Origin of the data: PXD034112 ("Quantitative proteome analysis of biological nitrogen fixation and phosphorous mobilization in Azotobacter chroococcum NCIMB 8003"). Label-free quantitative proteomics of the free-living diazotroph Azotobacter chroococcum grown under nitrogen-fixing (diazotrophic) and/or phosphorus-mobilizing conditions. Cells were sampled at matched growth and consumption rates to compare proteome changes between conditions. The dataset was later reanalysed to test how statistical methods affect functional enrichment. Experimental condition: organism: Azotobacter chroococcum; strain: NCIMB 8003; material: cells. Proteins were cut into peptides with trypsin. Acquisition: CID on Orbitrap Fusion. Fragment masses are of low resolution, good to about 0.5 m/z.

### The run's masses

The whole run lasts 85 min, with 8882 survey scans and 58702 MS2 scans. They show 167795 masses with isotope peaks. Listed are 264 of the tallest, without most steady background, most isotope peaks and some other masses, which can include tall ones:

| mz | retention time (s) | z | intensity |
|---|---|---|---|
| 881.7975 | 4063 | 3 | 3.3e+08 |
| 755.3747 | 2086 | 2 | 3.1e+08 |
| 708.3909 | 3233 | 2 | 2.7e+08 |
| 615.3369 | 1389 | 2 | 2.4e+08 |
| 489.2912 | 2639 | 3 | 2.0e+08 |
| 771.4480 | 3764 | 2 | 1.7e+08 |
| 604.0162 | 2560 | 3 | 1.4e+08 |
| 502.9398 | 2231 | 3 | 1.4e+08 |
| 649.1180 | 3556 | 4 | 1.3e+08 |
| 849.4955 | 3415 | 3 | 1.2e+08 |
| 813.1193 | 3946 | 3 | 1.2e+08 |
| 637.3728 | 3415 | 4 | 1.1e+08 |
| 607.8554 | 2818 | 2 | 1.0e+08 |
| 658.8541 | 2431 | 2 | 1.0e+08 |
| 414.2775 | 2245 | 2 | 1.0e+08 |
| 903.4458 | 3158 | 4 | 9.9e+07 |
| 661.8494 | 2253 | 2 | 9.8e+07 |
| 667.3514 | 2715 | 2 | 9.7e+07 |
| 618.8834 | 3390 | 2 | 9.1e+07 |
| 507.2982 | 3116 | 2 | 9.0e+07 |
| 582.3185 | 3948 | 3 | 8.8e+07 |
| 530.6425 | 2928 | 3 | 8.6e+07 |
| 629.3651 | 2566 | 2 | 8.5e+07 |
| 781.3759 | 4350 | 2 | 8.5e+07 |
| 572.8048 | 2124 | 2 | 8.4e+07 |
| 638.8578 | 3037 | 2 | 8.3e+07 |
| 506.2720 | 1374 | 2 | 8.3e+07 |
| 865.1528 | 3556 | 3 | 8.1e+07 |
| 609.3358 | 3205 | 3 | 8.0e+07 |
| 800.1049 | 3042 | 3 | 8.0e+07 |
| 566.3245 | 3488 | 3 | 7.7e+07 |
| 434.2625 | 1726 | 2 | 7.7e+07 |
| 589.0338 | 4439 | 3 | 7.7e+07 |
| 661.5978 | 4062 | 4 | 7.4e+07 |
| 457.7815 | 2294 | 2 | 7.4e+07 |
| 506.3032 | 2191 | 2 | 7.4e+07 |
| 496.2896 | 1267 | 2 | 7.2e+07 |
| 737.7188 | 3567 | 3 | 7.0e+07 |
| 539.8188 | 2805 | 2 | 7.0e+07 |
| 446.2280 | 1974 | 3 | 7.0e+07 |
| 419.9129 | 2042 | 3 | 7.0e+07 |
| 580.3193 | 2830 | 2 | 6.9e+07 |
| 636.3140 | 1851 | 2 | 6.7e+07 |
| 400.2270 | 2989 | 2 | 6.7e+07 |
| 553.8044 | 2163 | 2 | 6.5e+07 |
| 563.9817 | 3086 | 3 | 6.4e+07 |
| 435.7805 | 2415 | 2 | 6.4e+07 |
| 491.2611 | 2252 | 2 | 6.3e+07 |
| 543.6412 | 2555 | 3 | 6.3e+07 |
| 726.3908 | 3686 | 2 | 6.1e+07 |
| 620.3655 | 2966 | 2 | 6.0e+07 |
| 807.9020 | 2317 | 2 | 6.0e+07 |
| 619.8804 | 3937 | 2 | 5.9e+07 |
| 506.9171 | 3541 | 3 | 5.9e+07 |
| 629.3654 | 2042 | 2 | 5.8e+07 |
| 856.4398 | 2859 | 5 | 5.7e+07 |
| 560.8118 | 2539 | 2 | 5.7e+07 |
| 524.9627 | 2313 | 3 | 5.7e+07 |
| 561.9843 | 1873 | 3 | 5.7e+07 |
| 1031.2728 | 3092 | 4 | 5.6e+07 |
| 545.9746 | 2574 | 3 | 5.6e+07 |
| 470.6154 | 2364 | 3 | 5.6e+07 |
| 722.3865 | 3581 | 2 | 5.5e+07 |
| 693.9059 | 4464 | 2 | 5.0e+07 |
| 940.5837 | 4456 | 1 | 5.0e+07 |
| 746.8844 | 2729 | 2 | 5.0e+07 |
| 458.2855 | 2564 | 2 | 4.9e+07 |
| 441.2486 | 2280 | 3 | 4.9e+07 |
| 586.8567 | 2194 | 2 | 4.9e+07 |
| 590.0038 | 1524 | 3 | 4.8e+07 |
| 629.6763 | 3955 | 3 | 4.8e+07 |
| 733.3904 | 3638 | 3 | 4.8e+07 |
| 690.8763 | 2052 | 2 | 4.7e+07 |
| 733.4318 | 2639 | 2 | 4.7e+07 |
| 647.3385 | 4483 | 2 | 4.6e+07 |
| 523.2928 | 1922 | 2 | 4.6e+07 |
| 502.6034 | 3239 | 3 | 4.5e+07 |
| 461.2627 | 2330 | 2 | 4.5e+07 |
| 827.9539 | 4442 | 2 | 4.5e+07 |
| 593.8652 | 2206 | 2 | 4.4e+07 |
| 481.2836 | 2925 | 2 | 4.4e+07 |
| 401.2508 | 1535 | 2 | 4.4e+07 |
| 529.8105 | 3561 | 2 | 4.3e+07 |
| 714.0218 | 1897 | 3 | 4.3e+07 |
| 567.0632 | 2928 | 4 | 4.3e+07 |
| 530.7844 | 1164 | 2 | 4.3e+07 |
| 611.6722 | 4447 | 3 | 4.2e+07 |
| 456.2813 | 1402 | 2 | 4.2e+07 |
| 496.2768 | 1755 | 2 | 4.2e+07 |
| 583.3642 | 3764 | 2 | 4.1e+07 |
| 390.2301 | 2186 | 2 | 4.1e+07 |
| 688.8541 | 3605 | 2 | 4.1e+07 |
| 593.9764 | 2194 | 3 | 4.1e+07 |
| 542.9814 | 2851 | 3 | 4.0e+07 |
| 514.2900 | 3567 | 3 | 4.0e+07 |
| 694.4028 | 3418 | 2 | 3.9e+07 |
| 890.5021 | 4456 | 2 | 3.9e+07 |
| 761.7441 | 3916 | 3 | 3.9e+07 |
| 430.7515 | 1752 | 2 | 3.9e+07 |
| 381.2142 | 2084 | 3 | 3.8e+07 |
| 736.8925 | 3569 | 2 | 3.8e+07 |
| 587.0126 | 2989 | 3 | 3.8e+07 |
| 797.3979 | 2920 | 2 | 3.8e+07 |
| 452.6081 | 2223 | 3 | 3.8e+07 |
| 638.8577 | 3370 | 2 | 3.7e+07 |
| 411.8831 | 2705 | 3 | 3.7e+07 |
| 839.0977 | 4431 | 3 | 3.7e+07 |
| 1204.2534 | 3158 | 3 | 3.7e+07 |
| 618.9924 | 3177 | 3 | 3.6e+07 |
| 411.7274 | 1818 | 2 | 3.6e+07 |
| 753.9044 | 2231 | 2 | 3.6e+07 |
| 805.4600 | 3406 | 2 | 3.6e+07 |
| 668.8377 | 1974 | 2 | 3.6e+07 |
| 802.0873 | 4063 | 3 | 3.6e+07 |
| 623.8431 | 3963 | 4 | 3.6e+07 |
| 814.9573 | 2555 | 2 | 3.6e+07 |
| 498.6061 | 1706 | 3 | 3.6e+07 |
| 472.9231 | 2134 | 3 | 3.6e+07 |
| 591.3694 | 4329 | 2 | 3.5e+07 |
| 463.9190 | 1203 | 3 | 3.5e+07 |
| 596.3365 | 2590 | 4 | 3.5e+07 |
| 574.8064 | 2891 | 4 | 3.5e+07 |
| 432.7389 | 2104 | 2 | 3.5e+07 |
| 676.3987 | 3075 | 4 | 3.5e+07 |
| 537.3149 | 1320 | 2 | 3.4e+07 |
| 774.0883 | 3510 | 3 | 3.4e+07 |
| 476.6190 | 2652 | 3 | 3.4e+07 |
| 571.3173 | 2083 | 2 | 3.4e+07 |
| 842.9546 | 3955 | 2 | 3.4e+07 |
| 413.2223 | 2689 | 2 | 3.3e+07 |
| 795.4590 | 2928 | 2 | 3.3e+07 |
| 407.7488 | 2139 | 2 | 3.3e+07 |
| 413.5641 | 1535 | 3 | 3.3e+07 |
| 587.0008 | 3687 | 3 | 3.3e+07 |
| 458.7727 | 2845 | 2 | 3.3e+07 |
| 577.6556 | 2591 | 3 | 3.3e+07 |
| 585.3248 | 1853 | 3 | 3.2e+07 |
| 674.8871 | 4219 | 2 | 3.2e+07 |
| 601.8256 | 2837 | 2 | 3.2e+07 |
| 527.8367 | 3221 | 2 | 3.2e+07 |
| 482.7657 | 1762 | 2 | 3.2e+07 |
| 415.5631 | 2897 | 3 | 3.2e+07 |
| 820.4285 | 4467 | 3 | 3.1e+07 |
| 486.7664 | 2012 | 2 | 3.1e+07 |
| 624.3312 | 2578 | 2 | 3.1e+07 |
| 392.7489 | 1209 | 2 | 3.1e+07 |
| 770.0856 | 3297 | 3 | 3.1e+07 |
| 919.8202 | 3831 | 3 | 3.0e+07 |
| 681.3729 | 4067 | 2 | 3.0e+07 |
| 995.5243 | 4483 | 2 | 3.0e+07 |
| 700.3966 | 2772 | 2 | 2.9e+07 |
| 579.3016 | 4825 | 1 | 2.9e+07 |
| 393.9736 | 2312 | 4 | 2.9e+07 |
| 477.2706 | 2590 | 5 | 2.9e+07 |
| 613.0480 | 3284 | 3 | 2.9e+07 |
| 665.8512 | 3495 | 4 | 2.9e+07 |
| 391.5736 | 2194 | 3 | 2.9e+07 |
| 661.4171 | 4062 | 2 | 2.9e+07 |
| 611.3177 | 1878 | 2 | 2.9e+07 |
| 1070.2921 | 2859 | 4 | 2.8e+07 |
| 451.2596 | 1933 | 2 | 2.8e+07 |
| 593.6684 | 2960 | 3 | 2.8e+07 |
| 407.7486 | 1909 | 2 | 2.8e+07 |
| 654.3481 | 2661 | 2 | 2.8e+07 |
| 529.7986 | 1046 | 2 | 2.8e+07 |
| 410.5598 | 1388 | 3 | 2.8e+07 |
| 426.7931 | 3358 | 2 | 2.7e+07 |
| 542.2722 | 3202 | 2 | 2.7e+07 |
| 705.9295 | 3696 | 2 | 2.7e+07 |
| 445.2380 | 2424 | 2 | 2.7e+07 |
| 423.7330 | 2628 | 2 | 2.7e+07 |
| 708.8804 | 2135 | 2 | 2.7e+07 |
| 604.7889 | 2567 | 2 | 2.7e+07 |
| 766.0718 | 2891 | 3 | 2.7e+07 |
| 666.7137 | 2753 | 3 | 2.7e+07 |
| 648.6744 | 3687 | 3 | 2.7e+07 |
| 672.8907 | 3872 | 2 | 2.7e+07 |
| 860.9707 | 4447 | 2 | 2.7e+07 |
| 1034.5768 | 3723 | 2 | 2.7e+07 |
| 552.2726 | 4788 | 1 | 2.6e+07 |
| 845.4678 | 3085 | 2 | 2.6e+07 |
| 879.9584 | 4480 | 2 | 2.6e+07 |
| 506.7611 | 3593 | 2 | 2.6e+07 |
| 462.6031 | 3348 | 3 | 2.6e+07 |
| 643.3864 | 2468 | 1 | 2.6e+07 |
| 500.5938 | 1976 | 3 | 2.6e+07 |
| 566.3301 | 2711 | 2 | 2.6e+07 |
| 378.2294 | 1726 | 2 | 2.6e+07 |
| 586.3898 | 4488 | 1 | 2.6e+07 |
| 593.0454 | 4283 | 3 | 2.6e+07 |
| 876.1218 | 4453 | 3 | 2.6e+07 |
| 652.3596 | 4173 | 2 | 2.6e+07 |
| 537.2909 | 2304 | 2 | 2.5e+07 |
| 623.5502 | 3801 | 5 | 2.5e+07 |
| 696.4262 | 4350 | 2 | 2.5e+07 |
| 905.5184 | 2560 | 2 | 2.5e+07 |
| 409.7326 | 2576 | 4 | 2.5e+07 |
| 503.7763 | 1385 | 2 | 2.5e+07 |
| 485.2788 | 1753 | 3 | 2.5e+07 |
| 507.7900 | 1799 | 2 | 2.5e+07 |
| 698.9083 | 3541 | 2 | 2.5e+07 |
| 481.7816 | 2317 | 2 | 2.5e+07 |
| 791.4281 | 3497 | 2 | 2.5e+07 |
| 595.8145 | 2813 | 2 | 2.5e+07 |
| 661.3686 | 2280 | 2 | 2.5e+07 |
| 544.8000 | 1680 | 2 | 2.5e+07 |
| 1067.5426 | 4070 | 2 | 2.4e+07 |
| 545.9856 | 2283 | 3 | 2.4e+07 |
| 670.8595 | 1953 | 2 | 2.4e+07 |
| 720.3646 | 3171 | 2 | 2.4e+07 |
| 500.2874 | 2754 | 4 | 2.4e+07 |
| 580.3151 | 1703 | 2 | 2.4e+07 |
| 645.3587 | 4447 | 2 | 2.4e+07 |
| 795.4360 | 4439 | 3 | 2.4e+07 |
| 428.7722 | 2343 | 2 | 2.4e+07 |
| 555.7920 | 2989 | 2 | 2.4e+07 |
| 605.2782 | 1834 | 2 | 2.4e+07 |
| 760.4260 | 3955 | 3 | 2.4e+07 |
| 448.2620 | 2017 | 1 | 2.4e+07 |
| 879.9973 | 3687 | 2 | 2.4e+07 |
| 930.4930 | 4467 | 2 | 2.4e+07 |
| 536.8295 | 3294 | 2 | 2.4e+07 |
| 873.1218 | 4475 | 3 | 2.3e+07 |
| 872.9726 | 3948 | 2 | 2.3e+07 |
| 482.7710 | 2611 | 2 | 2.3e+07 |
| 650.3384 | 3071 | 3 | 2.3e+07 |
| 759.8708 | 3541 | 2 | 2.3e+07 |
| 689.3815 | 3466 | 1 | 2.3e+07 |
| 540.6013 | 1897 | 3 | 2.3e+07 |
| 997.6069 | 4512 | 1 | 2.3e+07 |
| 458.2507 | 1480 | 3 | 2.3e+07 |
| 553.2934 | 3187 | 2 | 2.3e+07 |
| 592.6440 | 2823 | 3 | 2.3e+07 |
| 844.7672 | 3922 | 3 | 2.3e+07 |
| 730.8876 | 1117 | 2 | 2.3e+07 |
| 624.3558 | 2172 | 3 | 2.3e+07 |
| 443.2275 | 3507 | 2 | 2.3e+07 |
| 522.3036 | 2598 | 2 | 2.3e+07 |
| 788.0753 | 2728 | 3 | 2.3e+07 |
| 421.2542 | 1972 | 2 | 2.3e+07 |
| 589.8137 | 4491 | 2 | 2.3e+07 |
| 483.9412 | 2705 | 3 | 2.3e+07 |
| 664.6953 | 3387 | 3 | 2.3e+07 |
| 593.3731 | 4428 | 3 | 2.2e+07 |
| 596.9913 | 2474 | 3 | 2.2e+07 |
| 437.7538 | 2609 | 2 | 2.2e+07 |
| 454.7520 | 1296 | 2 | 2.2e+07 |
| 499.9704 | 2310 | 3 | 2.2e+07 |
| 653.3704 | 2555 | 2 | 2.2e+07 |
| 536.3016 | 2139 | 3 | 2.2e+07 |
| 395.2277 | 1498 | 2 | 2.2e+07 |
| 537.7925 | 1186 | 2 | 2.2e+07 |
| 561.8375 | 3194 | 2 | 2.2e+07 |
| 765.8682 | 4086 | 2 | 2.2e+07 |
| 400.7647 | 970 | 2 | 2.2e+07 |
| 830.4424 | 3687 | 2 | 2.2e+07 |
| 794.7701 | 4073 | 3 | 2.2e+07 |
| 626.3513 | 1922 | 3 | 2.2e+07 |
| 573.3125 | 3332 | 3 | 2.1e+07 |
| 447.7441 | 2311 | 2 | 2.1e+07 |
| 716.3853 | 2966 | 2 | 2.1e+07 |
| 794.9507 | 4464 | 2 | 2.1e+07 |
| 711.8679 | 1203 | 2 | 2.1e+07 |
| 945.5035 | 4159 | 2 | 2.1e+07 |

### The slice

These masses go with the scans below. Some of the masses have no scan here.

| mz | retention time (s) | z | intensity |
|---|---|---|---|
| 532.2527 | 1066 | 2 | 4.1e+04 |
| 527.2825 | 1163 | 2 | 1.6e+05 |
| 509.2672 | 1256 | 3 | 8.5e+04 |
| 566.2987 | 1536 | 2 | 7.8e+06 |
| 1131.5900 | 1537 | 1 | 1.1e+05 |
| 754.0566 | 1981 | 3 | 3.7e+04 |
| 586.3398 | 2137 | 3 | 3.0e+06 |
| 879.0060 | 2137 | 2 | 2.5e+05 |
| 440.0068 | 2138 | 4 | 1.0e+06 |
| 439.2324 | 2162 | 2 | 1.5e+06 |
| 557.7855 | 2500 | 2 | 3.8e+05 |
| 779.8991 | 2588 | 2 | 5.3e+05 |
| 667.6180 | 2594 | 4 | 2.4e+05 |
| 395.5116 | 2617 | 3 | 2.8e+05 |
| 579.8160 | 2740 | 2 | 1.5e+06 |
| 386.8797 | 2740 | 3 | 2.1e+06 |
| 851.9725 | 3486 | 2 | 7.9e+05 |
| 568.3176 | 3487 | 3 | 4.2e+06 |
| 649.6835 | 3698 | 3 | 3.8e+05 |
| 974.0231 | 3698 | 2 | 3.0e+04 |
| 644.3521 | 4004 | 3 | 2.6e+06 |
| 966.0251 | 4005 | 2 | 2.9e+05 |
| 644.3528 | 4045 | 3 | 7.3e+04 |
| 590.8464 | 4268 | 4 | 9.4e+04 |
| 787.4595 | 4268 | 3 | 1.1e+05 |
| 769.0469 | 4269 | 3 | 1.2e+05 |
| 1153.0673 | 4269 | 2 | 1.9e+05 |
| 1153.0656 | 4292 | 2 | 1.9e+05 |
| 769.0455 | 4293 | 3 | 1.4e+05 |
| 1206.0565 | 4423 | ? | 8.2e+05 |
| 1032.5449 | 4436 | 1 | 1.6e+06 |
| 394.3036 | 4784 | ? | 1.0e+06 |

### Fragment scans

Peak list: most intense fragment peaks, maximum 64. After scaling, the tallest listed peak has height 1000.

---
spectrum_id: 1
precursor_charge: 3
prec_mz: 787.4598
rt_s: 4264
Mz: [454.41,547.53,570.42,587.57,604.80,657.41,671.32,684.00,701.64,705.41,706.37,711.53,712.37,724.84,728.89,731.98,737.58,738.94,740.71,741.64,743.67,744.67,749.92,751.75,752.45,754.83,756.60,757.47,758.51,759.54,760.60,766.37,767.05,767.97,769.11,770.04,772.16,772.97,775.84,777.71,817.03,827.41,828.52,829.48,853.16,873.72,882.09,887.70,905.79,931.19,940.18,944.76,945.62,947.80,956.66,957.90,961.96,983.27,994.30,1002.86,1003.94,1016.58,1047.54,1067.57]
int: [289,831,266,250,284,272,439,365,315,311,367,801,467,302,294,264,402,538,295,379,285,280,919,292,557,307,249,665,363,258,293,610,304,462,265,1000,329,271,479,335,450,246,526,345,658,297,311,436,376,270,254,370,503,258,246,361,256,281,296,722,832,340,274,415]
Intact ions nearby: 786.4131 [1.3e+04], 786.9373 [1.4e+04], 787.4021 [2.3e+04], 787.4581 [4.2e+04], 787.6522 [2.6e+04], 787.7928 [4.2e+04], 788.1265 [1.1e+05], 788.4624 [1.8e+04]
Proposed sequence: LDKDNAAVLLVDHQAGLLSLVR [0.99]
Identified fragments: 587.57 y5 | 757.47 y7 | 828.52 y8 | 956.66 y9 | 604.80 y11(2+) | 817.03 y15(2+) | 1002.86 y19(2+) | 657.41 b6 | 827.41 b8 | 767.05 b14(2+) | 887.70 b17(2+) | 570.42 y5-NH3 | 758.51 y7 iso1 | 829.48 y8 iso1

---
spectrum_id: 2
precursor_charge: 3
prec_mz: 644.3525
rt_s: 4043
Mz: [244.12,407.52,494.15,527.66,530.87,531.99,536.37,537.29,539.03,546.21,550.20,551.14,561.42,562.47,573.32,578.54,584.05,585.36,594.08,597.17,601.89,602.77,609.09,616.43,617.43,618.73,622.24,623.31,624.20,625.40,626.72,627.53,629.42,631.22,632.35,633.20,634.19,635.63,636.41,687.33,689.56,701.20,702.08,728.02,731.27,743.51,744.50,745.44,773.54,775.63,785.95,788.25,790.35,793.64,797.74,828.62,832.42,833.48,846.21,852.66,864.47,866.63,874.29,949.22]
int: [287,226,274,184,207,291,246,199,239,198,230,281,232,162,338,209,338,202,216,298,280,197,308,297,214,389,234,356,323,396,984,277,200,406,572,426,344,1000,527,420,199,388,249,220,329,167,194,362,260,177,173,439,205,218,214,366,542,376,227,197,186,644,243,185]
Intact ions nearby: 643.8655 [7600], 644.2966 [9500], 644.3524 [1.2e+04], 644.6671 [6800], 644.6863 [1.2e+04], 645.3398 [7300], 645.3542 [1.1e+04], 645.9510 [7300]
Proposed sequence: MNKAELIDAISTATDLPK [0.90]
Identified fragments: 244.12 y2 | 573.32 y5 | 745.44 y7 | 832.42 y8 | 623.31 y12(2+) | 687.33 b6 | 550.20 b10(2+) | 594.08 b11(2+) | 788.25 b15(2+) | 833.48 y8 iso1

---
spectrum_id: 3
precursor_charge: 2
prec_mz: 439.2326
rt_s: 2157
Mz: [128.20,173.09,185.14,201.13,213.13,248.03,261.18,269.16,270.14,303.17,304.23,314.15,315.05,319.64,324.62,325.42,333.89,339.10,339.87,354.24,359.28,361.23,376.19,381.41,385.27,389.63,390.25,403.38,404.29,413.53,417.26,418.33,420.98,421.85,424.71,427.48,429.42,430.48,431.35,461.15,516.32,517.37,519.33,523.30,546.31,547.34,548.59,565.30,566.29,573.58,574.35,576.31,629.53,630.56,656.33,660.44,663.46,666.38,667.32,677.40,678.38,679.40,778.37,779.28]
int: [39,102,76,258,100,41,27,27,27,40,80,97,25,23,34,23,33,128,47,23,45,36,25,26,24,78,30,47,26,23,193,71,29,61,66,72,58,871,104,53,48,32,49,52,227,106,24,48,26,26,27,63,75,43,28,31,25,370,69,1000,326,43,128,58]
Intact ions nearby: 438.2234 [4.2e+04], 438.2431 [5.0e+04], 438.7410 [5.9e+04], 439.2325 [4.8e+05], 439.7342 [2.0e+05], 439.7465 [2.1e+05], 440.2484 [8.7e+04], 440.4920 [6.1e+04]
Proposed sequence: VTMELER [0.85]
Identified fragments: 417.26 y3 | 546.31 y4 | 677.40 y5 | 339.10 y5(2+) | 778.37 y6 | 201.13 b2 | 461.15 b4 | 574.35 b5 | 314.15 b3-H2O | 173.09 a2 | 430.48 p-H2O(2+) | 418.33 y3 iso1 | 547.34 y4 iso1 | 678.38 y5 iso1 | 779.28 y6 iso1

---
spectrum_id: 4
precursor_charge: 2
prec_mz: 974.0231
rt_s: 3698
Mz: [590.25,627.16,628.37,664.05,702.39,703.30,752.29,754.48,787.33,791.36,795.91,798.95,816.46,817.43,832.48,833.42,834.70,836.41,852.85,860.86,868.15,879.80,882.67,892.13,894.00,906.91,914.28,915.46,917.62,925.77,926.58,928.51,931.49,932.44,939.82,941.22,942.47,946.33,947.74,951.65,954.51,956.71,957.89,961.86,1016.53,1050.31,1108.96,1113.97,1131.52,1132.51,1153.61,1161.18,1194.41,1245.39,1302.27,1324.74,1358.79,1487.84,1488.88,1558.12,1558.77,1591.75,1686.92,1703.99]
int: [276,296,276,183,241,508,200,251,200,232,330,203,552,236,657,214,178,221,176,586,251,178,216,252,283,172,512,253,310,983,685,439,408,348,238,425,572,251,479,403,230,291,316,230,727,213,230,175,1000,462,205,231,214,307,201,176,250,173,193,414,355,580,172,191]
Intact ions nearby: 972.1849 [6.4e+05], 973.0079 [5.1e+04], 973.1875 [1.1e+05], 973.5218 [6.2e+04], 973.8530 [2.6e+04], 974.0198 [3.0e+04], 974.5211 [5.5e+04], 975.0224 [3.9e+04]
Relative to scan 2, this peptide measures about 16.00 Da heavier. The peaks in common include scan 2's y8. Shifted by that mass, divided by the ion's charge: scan 2's b6 to 703.30, b15(2+) to 795.91.
Proposed sequence: M[Oxidation]NKAELIDAISTATDLPK [0.90]
Identified fragments: 832.48 y8 | 1016.53 y10 | 1131.52 y11 | 1558.12 y15 | 590.25 b5 | 703.30 b6 | 816.46 b7 | 931.49 b8 | 795.91 b15(2+) | 1703.99 b16 | 1686.92 b16-NH3 | 817.43 b7 iso1 | 833.42 y8 iso1 | 1132.51 y11 iso1

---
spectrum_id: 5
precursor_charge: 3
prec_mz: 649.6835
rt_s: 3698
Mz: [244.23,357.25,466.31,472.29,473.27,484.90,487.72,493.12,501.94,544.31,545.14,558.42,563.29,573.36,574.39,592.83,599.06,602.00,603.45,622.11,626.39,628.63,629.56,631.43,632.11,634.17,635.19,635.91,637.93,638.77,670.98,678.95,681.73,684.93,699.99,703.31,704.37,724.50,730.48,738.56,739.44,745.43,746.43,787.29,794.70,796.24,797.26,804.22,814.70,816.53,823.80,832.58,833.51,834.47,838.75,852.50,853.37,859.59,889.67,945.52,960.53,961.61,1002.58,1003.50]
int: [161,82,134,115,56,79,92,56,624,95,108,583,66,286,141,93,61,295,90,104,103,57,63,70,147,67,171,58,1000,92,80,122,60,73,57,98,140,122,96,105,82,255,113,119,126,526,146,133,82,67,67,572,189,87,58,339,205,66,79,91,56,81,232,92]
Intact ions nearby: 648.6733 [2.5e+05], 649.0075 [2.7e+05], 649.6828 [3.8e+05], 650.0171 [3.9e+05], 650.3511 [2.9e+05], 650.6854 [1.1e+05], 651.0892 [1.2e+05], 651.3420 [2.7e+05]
Same neutral mass as scan 4, in a different charge state and at about the same time. Recurring here: scan 4's b6, b7, b15(2+) and y8.
Proposed sequence: M[Oxidation]NKAELIDAISTATDLPK [0.99]
Identified fragments: 244.23 y2 | 357.25 y3 | 472.29 y4 | 573.36 y5 | 745.43 y7 | 832.58 y8 | 945.52 y9 | 703.31 b6 | 816.53 b7 | 466.31 b8(2+) | 1002.58 b9 | 501.94 b9(2+) | 558.42 b10(2+) | 602.00 b11(2+) | 738.56 b14(2+) | 796.24 b15(2+) | 852.50 b16(2+) | 626.39 y6-H2O | 592.83 b11-H2O(2+) | 574.39 y5 iso1 | 746.43 y7 iso1 | 833.51 y8 iso1 | 1003.50 b9 iso1

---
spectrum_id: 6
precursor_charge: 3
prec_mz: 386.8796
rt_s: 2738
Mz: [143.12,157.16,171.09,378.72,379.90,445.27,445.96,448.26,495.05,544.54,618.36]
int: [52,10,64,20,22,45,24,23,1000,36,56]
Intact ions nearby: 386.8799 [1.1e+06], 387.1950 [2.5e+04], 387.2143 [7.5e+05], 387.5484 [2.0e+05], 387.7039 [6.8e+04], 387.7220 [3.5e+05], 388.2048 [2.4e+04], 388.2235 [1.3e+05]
Proposed sequence: AVVMHADFLR [0.90]
Identified fragments: 379.90 y6(2+) | 445.27 y7(2+) | 495.05 y8(2+) | 544.54 y9(2+) | 171.09 b2 | 157.16 y1-H2O | 143.12 a2

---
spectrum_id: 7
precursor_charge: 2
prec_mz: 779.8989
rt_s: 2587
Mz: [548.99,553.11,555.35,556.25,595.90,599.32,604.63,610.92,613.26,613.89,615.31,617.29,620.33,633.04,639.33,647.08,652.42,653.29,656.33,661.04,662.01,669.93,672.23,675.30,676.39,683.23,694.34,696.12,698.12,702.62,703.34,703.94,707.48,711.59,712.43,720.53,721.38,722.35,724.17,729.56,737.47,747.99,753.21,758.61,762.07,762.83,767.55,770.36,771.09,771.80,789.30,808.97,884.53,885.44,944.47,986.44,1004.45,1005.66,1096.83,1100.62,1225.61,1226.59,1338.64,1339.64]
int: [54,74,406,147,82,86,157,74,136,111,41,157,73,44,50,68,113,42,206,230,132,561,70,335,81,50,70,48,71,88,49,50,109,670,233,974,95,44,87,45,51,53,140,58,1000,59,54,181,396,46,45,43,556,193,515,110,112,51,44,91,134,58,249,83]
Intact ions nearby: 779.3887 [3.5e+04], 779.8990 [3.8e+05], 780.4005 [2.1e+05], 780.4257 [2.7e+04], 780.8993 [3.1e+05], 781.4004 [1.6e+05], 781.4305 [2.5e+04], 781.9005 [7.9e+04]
Proposed sequence: VDRALTNNPDELTT [0.99]
Identified fragments: 675.30 y6 | 789.30 y7 | 1004.45 y9 | 555.35 b5 | 656.33 b6 | 770.36 b7 | 884.53 b8 | 1225.61 b11 | 613.26 b11(2+) | 1338.64 b12 | 669.93 b12(2+) | 720.53 b13(2+) | 986.44 y9-H2O | 639.33 b6-NH3 | 771.09 p-H2O(2+) | 556.25 b5 iso1 | 676.39 y6 iso1 | 1226.59 b11 iso1 | 1339.64 b12 iso1

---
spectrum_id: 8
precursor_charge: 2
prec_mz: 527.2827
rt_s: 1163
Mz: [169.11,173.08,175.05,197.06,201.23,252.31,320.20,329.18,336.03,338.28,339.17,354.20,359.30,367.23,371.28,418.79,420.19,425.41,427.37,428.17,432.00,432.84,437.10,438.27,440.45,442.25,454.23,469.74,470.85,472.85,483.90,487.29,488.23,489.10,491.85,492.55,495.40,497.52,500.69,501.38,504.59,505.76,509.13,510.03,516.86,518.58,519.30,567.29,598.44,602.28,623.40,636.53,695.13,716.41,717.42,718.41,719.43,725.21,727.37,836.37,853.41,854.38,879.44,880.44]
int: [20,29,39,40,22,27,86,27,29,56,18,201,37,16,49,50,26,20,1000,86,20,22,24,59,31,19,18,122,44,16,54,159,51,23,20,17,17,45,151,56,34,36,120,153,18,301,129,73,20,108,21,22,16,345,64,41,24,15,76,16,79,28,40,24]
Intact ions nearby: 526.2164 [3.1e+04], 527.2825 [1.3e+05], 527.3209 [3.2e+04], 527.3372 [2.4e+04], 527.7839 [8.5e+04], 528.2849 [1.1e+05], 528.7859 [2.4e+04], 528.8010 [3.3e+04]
Proposed sequence: SIHNDQAIR [0.99]
Identified fragments: 175.05 y1 | 359.30 y3 | 487.29 y4 | 602.28 y5 | 716.41 y6 | 853.41 y7 | 427.37 y7(2+) | 483.90 y8(2+) | 201.23 b2 | 338.28 b3 | 567.29 b5 | 879.44 b8 | 320.20 b3-H2O | 173.08 a2 | 518.58 p-H2O(2+) | 488.23 y4 iso1 | 717.42 y6 iso1 | 854.38 y7 iso1 | 880.44 b8 iso1

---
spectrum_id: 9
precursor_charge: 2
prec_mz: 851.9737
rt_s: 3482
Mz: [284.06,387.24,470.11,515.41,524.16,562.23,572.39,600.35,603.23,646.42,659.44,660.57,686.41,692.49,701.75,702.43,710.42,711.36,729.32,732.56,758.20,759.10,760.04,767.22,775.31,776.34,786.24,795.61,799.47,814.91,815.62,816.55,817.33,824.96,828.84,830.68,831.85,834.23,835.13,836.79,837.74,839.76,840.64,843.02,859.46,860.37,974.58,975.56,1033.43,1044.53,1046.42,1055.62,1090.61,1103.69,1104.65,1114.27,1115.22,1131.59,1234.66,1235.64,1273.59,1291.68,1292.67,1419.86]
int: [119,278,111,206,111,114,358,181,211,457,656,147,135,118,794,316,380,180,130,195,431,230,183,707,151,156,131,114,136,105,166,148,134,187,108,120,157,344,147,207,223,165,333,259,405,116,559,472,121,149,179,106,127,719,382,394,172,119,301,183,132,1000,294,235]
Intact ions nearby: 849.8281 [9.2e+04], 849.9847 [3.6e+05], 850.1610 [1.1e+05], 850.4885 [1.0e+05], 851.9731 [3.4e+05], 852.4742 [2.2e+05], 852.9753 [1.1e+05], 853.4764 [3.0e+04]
Proposed sequence: GLIQGMEDTVSGKVIR [0.99]
Identified fragments: 387.24 y3 | 515.41 y4 | 572.39 y5 | 659.44 y6 | 859.46 y8 | 974.58 y9 | 1103.69 y10 | 1234.66 y11 | 1291.68 y12 | 646.42 y12(2+) | 1419.86 y13 | 710.42 y13(2+) | 767.22 y14(2+) | 284.06 b3 | 600.35 b6 | 729.32 b7 | 1044.53 b10 | 1131.59 b11 | 843.02 p-H2O(2+) | 660.57 y6 iso1 | 860.37 y8 iso1 | 1104.65 y10 iso1 | 1235.64 y11 iso1 | 1292.67 y12 iso1

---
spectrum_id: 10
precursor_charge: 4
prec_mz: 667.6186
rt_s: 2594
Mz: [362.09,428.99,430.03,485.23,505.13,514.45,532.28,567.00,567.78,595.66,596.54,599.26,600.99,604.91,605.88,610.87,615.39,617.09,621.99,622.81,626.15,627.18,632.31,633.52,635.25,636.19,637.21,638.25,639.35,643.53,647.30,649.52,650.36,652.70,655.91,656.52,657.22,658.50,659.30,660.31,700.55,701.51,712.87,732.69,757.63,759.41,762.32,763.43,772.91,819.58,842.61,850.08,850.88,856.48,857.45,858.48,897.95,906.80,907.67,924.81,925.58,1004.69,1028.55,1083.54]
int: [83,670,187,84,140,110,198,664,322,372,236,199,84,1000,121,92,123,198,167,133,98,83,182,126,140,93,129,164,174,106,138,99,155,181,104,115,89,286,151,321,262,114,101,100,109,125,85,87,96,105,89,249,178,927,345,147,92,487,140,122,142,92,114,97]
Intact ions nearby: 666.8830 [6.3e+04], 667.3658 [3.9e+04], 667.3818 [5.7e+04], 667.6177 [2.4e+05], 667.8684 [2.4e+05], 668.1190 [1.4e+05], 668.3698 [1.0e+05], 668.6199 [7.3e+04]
Proposed sequence: AALKALNHPSMQHLGELPVQQQTR [0.99]
Identified fragments: 532.28 y4 | 660.31 y5 | 759.41 y6 | 856.48 y7 | 428.99 y7(2+) | 819.58 b8 | 700.55 b13(2+) | 850.08 b16(2+) | 567.00 b16(3+) | 906.80 b17(2+) | 604.91 b17(3+) | 1004.69 b19(2+) | 857.45 y7 iso1

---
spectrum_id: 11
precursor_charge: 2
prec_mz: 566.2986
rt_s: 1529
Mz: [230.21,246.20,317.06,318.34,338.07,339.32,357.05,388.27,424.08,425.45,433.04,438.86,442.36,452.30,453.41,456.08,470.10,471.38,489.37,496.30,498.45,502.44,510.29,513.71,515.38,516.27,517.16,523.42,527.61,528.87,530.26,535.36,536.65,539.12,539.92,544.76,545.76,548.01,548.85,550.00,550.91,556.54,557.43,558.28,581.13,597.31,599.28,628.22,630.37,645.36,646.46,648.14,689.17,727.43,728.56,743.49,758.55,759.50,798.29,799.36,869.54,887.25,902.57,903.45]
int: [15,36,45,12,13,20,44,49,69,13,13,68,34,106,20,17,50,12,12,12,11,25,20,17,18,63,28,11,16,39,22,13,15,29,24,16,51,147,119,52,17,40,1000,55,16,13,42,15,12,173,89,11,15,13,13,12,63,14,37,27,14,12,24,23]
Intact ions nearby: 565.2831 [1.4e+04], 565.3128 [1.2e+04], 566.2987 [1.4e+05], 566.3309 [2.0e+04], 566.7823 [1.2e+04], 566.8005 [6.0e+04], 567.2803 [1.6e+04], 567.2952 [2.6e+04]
Proposed sequence: QTGSIEQAAAR [0.99]
Identified fragments: 246.20 y2 | 388.27 y4 | 516.27 y5 | 645.36 y6 | 758.55 y7 | 902.57 y9 | 502.44 y10(2+) | 599.28 b6-NH3 | 557.43 p-H2O(2+) | 517.16 y5 iso1 | 646.46 y6 iso1 | 759.50 y7 iso1

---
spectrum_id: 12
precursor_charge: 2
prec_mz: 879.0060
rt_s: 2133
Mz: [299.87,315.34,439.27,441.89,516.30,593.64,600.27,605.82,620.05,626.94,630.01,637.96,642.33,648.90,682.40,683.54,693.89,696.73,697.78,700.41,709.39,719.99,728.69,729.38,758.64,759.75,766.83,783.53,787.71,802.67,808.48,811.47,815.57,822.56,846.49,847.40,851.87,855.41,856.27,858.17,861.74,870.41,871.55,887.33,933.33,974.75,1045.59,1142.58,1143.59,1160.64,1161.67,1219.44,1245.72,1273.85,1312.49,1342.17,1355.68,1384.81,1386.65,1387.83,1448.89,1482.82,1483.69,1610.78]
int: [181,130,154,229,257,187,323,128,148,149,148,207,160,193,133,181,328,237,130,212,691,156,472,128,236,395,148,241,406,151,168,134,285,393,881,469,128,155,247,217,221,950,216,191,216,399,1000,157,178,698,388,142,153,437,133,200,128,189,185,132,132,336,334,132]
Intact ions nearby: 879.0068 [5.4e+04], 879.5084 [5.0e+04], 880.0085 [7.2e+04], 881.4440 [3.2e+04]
Proposed sequence: LAGELLDASEGKGAAVKK [0.99]
Identified fragments: 516.30 y5 | 887.33 y9 | 974.75 y10 | 1045.59 y11 | 1160.64 y12 | 1273.85 y13 | 1386.65 y14 | 693.89 y14(2+) | 822.56 y17(2+) | 783.53 b8 | 1482.82 b16 | 1610.78 b17 | 1142.58 y12-H2O | 1143.59 y12-NH3 | 683.54 y7-H2O or b15-H2O(2+) | 758.64 y8 or y15(2+) | 1161.67 y12 iso1 | 1387.83 y14 iso1 | 1483.69 b16 iso1

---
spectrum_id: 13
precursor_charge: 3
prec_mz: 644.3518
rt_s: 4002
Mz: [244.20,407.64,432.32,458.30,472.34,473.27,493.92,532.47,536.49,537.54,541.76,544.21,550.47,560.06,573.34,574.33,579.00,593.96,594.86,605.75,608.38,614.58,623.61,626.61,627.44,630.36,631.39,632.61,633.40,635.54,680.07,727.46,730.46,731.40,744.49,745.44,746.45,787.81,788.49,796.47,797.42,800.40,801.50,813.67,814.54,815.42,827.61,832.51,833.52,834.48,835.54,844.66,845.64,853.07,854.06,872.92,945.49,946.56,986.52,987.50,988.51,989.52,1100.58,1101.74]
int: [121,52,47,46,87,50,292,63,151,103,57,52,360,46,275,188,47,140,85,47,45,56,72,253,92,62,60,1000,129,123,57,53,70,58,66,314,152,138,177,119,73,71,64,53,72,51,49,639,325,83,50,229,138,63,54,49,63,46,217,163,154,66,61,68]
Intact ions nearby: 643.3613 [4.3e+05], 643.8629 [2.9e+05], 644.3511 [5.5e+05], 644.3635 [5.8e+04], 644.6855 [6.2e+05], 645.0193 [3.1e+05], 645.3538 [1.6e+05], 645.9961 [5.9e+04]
Same precursor as scan 2. The peaks in common include scan 2's b10(2+), b11(2+), b15(2+), y2, y5, y7 and y8.
Proposed sequence: MNKAELIDAISTATDLPK [0.99]
Identified fragments: 244.20 y2 | 472.34 y4 | 573.34 y5 | 745.44 y7 | 832.51 y8 | 945.49 y9 | 800.40 b7 | 458.30 b8(2+) | 986.52 b9 | 493.92 b9(2+) | 550.47 b10(2+) | 593.96 b11(2+) | 730.46 b14(2+) | 787.81 b15(2+) | 844.66 b16(2+) | 727.46 y7-H2O | 814.54 y8-H2O | 635.54 b12-H2O(2+) | 746.45 y7 iso1 | 833.52 y8 iso1 | 946.56 y9 iso1 | 987.50 b9 iso1

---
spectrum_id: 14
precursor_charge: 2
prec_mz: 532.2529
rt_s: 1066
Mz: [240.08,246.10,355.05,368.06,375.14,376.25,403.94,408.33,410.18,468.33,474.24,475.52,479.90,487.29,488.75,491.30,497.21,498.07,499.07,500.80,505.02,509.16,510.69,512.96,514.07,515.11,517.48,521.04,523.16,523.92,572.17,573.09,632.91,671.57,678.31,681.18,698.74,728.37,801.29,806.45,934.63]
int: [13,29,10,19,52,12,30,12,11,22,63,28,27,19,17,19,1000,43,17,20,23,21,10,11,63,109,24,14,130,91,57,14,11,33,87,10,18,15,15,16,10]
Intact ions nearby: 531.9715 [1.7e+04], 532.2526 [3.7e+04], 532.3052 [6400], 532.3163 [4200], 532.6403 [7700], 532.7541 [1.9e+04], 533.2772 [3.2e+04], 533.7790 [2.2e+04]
Proposed sequence: EQQGM[Oxidation]VEAR [0.99]
Identified fragments: 246.10 y2 | 375.14 y3 | 474.24 y4 | 678.31 y6 | 403.94 y7(2+) | 572.17 b5-H2O | 523.16 p-H2O(2+) | 376.25 y3 iso1

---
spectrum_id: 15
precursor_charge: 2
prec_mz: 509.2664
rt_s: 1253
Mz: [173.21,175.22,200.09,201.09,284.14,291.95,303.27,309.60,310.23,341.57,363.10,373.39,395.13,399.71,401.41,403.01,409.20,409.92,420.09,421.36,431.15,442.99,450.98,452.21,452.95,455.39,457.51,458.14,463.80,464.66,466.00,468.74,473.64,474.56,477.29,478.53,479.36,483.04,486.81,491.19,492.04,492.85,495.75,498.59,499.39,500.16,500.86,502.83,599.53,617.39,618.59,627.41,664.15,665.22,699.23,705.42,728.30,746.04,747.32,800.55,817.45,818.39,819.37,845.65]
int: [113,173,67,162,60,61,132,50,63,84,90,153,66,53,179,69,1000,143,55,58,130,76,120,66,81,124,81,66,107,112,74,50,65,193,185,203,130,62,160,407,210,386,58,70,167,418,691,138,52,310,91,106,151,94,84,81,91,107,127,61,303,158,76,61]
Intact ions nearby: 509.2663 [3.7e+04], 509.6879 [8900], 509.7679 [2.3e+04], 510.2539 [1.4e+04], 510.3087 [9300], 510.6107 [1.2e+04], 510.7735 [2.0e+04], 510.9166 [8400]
Proposed sequence: AEAEWQKR [0.98]
Identified fragments: 175.22 y1 | 303.27 y2 | 617.39 y4 | 817.45 y6 | 409.20 y6(2+) | 201.09 b2 | 173.21 a2 | 500.16 p-H2O(2+) | 818.39 y6 iso1

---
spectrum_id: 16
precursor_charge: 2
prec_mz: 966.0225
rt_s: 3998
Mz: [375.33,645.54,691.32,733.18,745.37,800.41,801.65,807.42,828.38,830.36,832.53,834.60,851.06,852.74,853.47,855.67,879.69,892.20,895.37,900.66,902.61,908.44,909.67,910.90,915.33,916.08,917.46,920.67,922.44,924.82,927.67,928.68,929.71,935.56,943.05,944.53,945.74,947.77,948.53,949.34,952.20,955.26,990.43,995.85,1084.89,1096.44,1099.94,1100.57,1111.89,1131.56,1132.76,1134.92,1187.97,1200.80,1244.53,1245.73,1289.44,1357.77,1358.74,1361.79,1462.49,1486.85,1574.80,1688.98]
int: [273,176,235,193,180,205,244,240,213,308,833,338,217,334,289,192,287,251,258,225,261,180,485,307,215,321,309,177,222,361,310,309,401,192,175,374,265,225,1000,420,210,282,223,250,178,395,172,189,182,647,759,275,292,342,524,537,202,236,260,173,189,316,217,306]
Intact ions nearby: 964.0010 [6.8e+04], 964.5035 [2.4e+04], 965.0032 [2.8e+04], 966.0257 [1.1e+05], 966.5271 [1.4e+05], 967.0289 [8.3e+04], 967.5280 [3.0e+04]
Same neutral mass as scan 13, at another charge and at about the same time. The peaks in common include that scan's b7, y7 and y8.
Proposed sequence: MNKAELIDAISTATDLPK [0.99]
Identified fragments: 745.37 y7 | 832.53 y8 | 1131.56 y11 | 1244.53 y12 | 1357.77 y13 | 1486.85 y14 | 900.66 y17(2+) | 800.41 b7 | 915.33 b8 | 1358.74 b13 | 1574.80 b15

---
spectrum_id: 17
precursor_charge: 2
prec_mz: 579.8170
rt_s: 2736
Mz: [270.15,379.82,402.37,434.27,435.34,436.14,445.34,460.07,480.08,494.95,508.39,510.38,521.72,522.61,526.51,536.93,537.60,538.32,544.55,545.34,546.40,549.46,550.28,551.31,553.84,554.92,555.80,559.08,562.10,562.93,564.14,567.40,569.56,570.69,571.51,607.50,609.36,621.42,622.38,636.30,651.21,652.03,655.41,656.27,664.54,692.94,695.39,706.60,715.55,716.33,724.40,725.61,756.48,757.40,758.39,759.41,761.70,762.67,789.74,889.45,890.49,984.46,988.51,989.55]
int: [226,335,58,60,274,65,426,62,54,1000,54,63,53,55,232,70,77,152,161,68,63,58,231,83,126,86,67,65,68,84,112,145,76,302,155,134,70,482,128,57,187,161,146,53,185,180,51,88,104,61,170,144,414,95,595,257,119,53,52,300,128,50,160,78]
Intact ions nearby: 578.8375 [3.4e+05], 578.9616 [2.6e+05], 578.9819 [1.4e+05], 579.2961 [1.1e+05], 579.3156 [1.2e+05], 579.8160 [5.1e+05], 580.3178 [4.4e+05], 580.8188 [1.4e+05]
The same neutral mass as scan 6, in a different charge state and at about the same time. Shared peaks include that scan's y6(2+), y7(2+), y8(2+) and y9(2+).
Proposed sequence: AVVMHADFLR [0.99]
Identified fragments: 435.34 y3 | 550.28 y4 | 621.42 y5 | 758.39 y6 | 379.82 y6(2+) | 889.45 y7 | 445.34 y7(2+) | 988.51 y8 | 494.95 y8(2+) | 544.55 y9(2+) | 270.15 b3 | 538.32 b5 | 609.36 b6 | 724.40 b7 | 984.46 b9 | 510.38 a5 | 570.69 p-H2O(2+) | 436.14 y3 iso1 | 551.31 y4 iso1 | 622.38 y5 iso1 | 759.41 y6 iso1 | 890.49 y7 iso1 | 989.55 y8 iso1

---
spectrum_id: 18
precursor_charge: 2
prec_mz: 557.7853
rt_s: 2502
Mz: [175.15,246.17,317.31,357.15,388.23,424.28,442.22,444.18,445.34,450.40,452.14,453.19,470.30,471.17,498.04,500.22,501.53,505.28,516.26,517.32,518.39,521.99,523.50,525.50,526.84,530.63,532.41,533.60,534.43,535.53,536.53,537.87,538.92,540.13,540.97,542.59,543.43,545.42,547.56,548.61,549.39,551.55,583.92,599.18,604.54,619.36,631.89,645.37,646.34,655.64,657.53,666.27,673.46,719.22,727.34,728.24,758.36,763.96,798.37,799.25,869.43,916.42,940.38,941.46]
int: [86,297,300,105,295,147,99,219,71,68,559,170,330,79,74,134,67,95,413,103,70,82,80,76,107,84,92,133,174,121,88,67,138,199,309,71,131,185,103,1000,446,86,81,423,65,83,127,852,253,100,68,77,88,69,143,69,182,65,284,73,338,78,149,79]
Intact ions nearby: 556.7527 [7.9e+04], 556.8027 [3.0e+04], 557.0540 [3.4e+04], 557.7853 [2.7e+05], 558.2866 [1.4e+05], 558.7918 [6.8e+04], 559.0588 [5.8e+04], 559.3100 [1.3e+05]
Relative to scan 11, the neutral mass is about 17.03 Da lighter. Shared peaks include that scan's y2, y4, y5, y6 and y7.
Proposed sequence: [Gln->pyro-Glu]-QTGSIEQAAAR [0.99]
Identified fragments: 175.15 y1 | 246.17 y2 | 317.31 y3 | 388.23 y4 | 516.26 y5 | 645.37 y6 | 758.36 y7 | 357.15 b4 | 470.30 b5 | 599.18 b6 | 727.34 b7 | 798.37 b8 | 869.43 b9 | 940.38 b10 | 442.22 a5 | 452.14 y9(2+) or b5-H2O | 548.61 p-H2O(2+) | 471.17 b5 iso1 | 517.32 y5 iso1 | 646.34 y6 iso1 | 728.24 b7 iso1 | 799.25 b8 iso1 | 941.46 b10 iso1

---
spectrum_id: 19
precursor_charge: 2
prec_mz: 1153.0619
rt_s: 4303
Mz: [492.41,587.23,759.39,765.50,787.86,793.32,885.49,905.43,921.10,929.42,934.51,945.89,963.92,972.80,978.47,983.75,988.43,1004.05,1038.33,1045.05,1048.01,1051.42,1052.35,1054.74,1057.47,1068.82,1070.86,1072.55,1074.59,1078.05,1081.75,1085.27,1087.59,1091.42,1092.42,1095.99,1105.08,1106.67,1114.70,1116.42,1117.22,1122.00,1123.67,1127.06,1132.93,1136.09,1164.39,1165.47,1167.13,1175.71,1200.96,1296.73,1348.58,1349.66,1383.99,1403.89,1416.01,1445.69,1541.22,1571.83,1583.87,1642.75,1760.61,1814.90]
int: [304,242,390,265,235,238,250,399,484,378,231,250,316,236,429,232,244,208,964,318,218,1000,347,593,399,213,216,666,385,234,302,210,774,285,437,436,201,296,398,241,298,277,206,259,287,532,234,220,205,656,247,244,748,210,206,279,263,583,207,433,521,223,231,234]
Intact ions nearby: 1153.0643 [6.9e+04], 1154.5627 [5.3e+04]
Proposed sequence: SLM[Oxidation]QFYGNALLEYNNQDIR [0.90]
Identified fragments: 759.39 y6 | 1051.42 y8 | 1164.39 y9 | 1348.58 y11 | 1642.75 b14-H2O | 929.42 a8 | 1052.35 y8 iso1 | 1349.66 y11 iso1

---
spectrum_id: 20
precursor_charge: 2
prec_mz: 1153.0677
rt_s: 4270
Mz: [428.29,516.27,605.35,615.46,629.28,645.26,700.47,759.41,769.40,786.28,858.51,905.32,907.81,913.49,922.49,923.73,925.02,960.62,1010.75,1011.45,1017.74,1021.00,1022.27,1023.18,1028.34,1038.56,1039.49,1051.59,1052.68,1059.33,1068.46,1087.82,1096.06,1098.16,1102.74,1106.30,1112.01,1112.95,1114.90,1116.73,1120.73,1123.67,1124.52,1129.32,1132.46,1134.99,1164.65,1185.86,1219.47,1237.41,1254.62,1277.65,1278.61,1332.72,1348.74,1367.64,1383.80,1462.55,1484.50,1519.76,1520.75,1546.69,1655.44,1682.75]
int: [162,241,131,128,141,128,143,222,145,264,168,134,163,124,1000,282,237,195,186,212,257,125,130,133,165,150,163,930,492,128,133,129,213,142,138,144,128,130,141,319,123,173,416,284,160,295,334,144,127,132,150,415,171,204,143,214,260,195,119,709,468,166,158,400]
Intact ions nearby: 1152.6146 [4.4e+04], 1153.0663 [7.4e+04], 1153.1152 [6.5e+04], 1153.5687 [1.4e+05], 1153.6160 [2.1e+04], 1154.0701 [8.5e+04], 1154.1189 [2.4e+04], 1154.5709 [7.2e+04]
Same precursor as scan 19. Shared peaks include that scan's y6, y8, y9 and y11.
Proposed sequence: SLM[Oxidation]QFYGNALLEYNNQDIR [0.99]
Identified fragments: 645.26 y5 | 759.41 y6 | 922.49 y7 | 1051.59 y8 | 1164.65 y9 | 1277.65 y10 | 1348.74 y11 | 1462.55 y12 | 1519.76 y13 | 1682.75 y14 | 786.28 b6 | 1028.34 b9 | 1254.62 b11 | 1383.80 b12 | 1546.69 b13 | 605.35 b5-H2O | 769.40 b6-NH3 | 1011.45 b9-NH3 | 1123.67 b10-H2O | 1124.52 b10-NH3 | 1052.68 y8 iso1 | 1278.61 y10 iso1 | 1520.75 y13 iso1

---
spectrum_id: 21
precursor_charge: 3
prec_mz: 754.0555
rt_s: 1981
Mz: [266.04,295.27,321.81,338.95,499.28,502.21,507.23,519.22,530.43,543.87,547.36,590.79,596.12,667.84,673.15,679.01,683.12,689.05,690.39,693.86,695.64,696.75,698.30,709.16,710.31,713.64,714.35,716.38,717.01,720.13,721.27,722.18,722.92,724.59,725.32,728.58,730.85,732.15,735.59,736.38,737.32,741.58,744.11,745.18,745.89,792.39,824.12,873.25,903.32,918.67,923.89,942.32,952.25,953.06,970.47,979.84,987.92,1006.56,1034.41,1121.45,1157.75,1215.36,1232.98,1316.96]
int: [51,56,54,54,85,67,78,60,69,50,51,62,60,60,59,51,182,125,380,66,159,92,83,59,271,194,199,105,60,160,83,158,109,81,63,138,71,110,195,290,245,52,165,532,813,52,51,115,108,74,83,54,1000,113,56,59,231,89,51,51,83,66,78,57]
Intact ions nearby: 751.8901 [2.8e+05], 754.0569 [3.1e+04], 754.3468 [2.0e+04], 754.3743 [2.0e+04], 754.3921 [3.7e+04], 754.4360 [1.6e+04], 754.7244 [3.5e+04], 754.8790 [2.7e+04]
Proposed sequence: unknown

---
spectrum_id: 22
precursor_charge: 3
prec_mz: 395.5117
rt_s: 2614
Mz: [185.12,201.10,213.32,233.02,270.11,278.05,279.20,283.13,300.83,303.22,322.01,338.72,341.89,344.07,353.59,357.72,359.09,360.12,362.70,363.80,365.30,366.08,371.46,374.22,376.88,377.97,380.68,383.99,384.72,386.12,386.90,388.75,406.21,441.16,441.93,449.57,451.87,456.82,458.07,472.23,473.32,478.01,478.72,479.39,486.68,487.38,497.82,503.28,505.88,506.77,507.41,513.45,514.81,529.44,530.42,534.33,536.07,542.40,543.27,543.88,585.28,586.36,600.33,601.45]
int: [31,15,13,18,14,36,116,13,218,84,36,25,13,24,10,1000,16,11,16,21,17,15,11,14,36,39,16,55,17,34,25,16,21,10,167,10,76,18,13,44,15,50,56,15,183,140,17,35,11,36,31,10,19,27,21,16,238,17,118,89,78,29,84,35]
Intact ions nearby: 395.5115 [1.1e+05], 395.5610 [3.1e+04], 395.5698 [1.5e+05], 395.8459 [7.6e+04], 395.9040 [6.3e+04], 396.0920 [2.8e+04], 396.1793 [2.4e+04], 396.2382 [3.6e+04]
Proposed sequence: none found

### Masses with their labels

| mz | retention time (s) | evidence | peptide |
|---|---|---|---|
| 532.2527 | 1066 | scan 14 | EQQGM[Oxidation]VEAR |
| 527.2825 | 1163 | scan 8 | SIHNDQAIR |
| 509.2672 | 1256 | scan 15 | AEAEWQKR |
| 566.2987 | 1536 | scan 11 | QTGSIEQAAAR |
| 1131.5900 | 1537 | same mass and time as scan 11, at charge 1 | QTGSIEQAAAR |
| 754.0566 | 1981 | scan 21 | no label |
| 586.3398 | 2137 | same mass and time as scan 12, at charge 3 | LAGELLDASEGKGAAVKK |
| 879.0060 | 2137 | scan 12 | LAGELLDASEGKGAAVKK |
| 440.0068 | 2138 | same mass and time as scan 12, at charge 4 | LAGELLDASEGKGAAVKK |
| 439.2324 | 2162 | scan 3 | VTMELER |
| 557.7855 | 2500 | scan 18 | [Gln->pyro-Glu]-QTGSIEQAAAR |
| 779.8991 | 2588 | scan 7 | VDRALTNNPDELTT |
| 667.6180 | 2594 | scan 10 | AALKALNHPSMQHLGELPVQQQTR |
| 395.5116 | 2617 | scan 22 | no label |
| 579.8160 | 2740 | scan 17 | AVVMHADFLR |
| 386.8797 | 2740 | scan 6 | AVVMHADFLR |
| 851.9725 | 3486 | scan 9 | GLIQGMEDTVSGKVIR |
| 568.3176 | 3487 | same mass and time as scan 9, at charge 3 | GLIQGMEDTVSGKVIR |
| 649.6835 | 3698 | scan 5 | M[Oxidation]NKAELIDAISTATDLPK |
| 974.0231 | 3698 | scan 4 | M[Oxidation]NKAELIDAISTATDLPK |
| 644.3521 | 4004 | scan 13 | MNKAELIDAISTATDLPK |
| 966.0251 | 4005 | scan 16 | MNKAELIDAISTATDLPK |
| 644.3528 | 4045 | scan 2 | MNKAELIDAISTATDLPK |
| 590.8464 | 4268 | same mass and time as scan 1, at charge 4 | LDKDNAAVLLVDHQAGLLSLVR |
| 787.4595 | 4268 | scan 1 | LDKDNAAVLLVDHQAGLLSLVR |
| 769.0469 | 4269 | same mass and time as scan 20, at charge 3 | SLM[Oxidation]QFYGNALLEYNNQDIR |
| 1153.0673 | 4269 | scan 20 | SLM[Oxidation]QFYGNALLEYNNQDIR |
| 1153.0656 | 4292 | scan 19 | SLM[Oxidation]QFYGNALLEYNNQDIR |
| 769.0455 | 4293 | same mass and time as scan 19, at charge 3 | SLM[Oxidation]QFYGNALLEYNNQDIR |
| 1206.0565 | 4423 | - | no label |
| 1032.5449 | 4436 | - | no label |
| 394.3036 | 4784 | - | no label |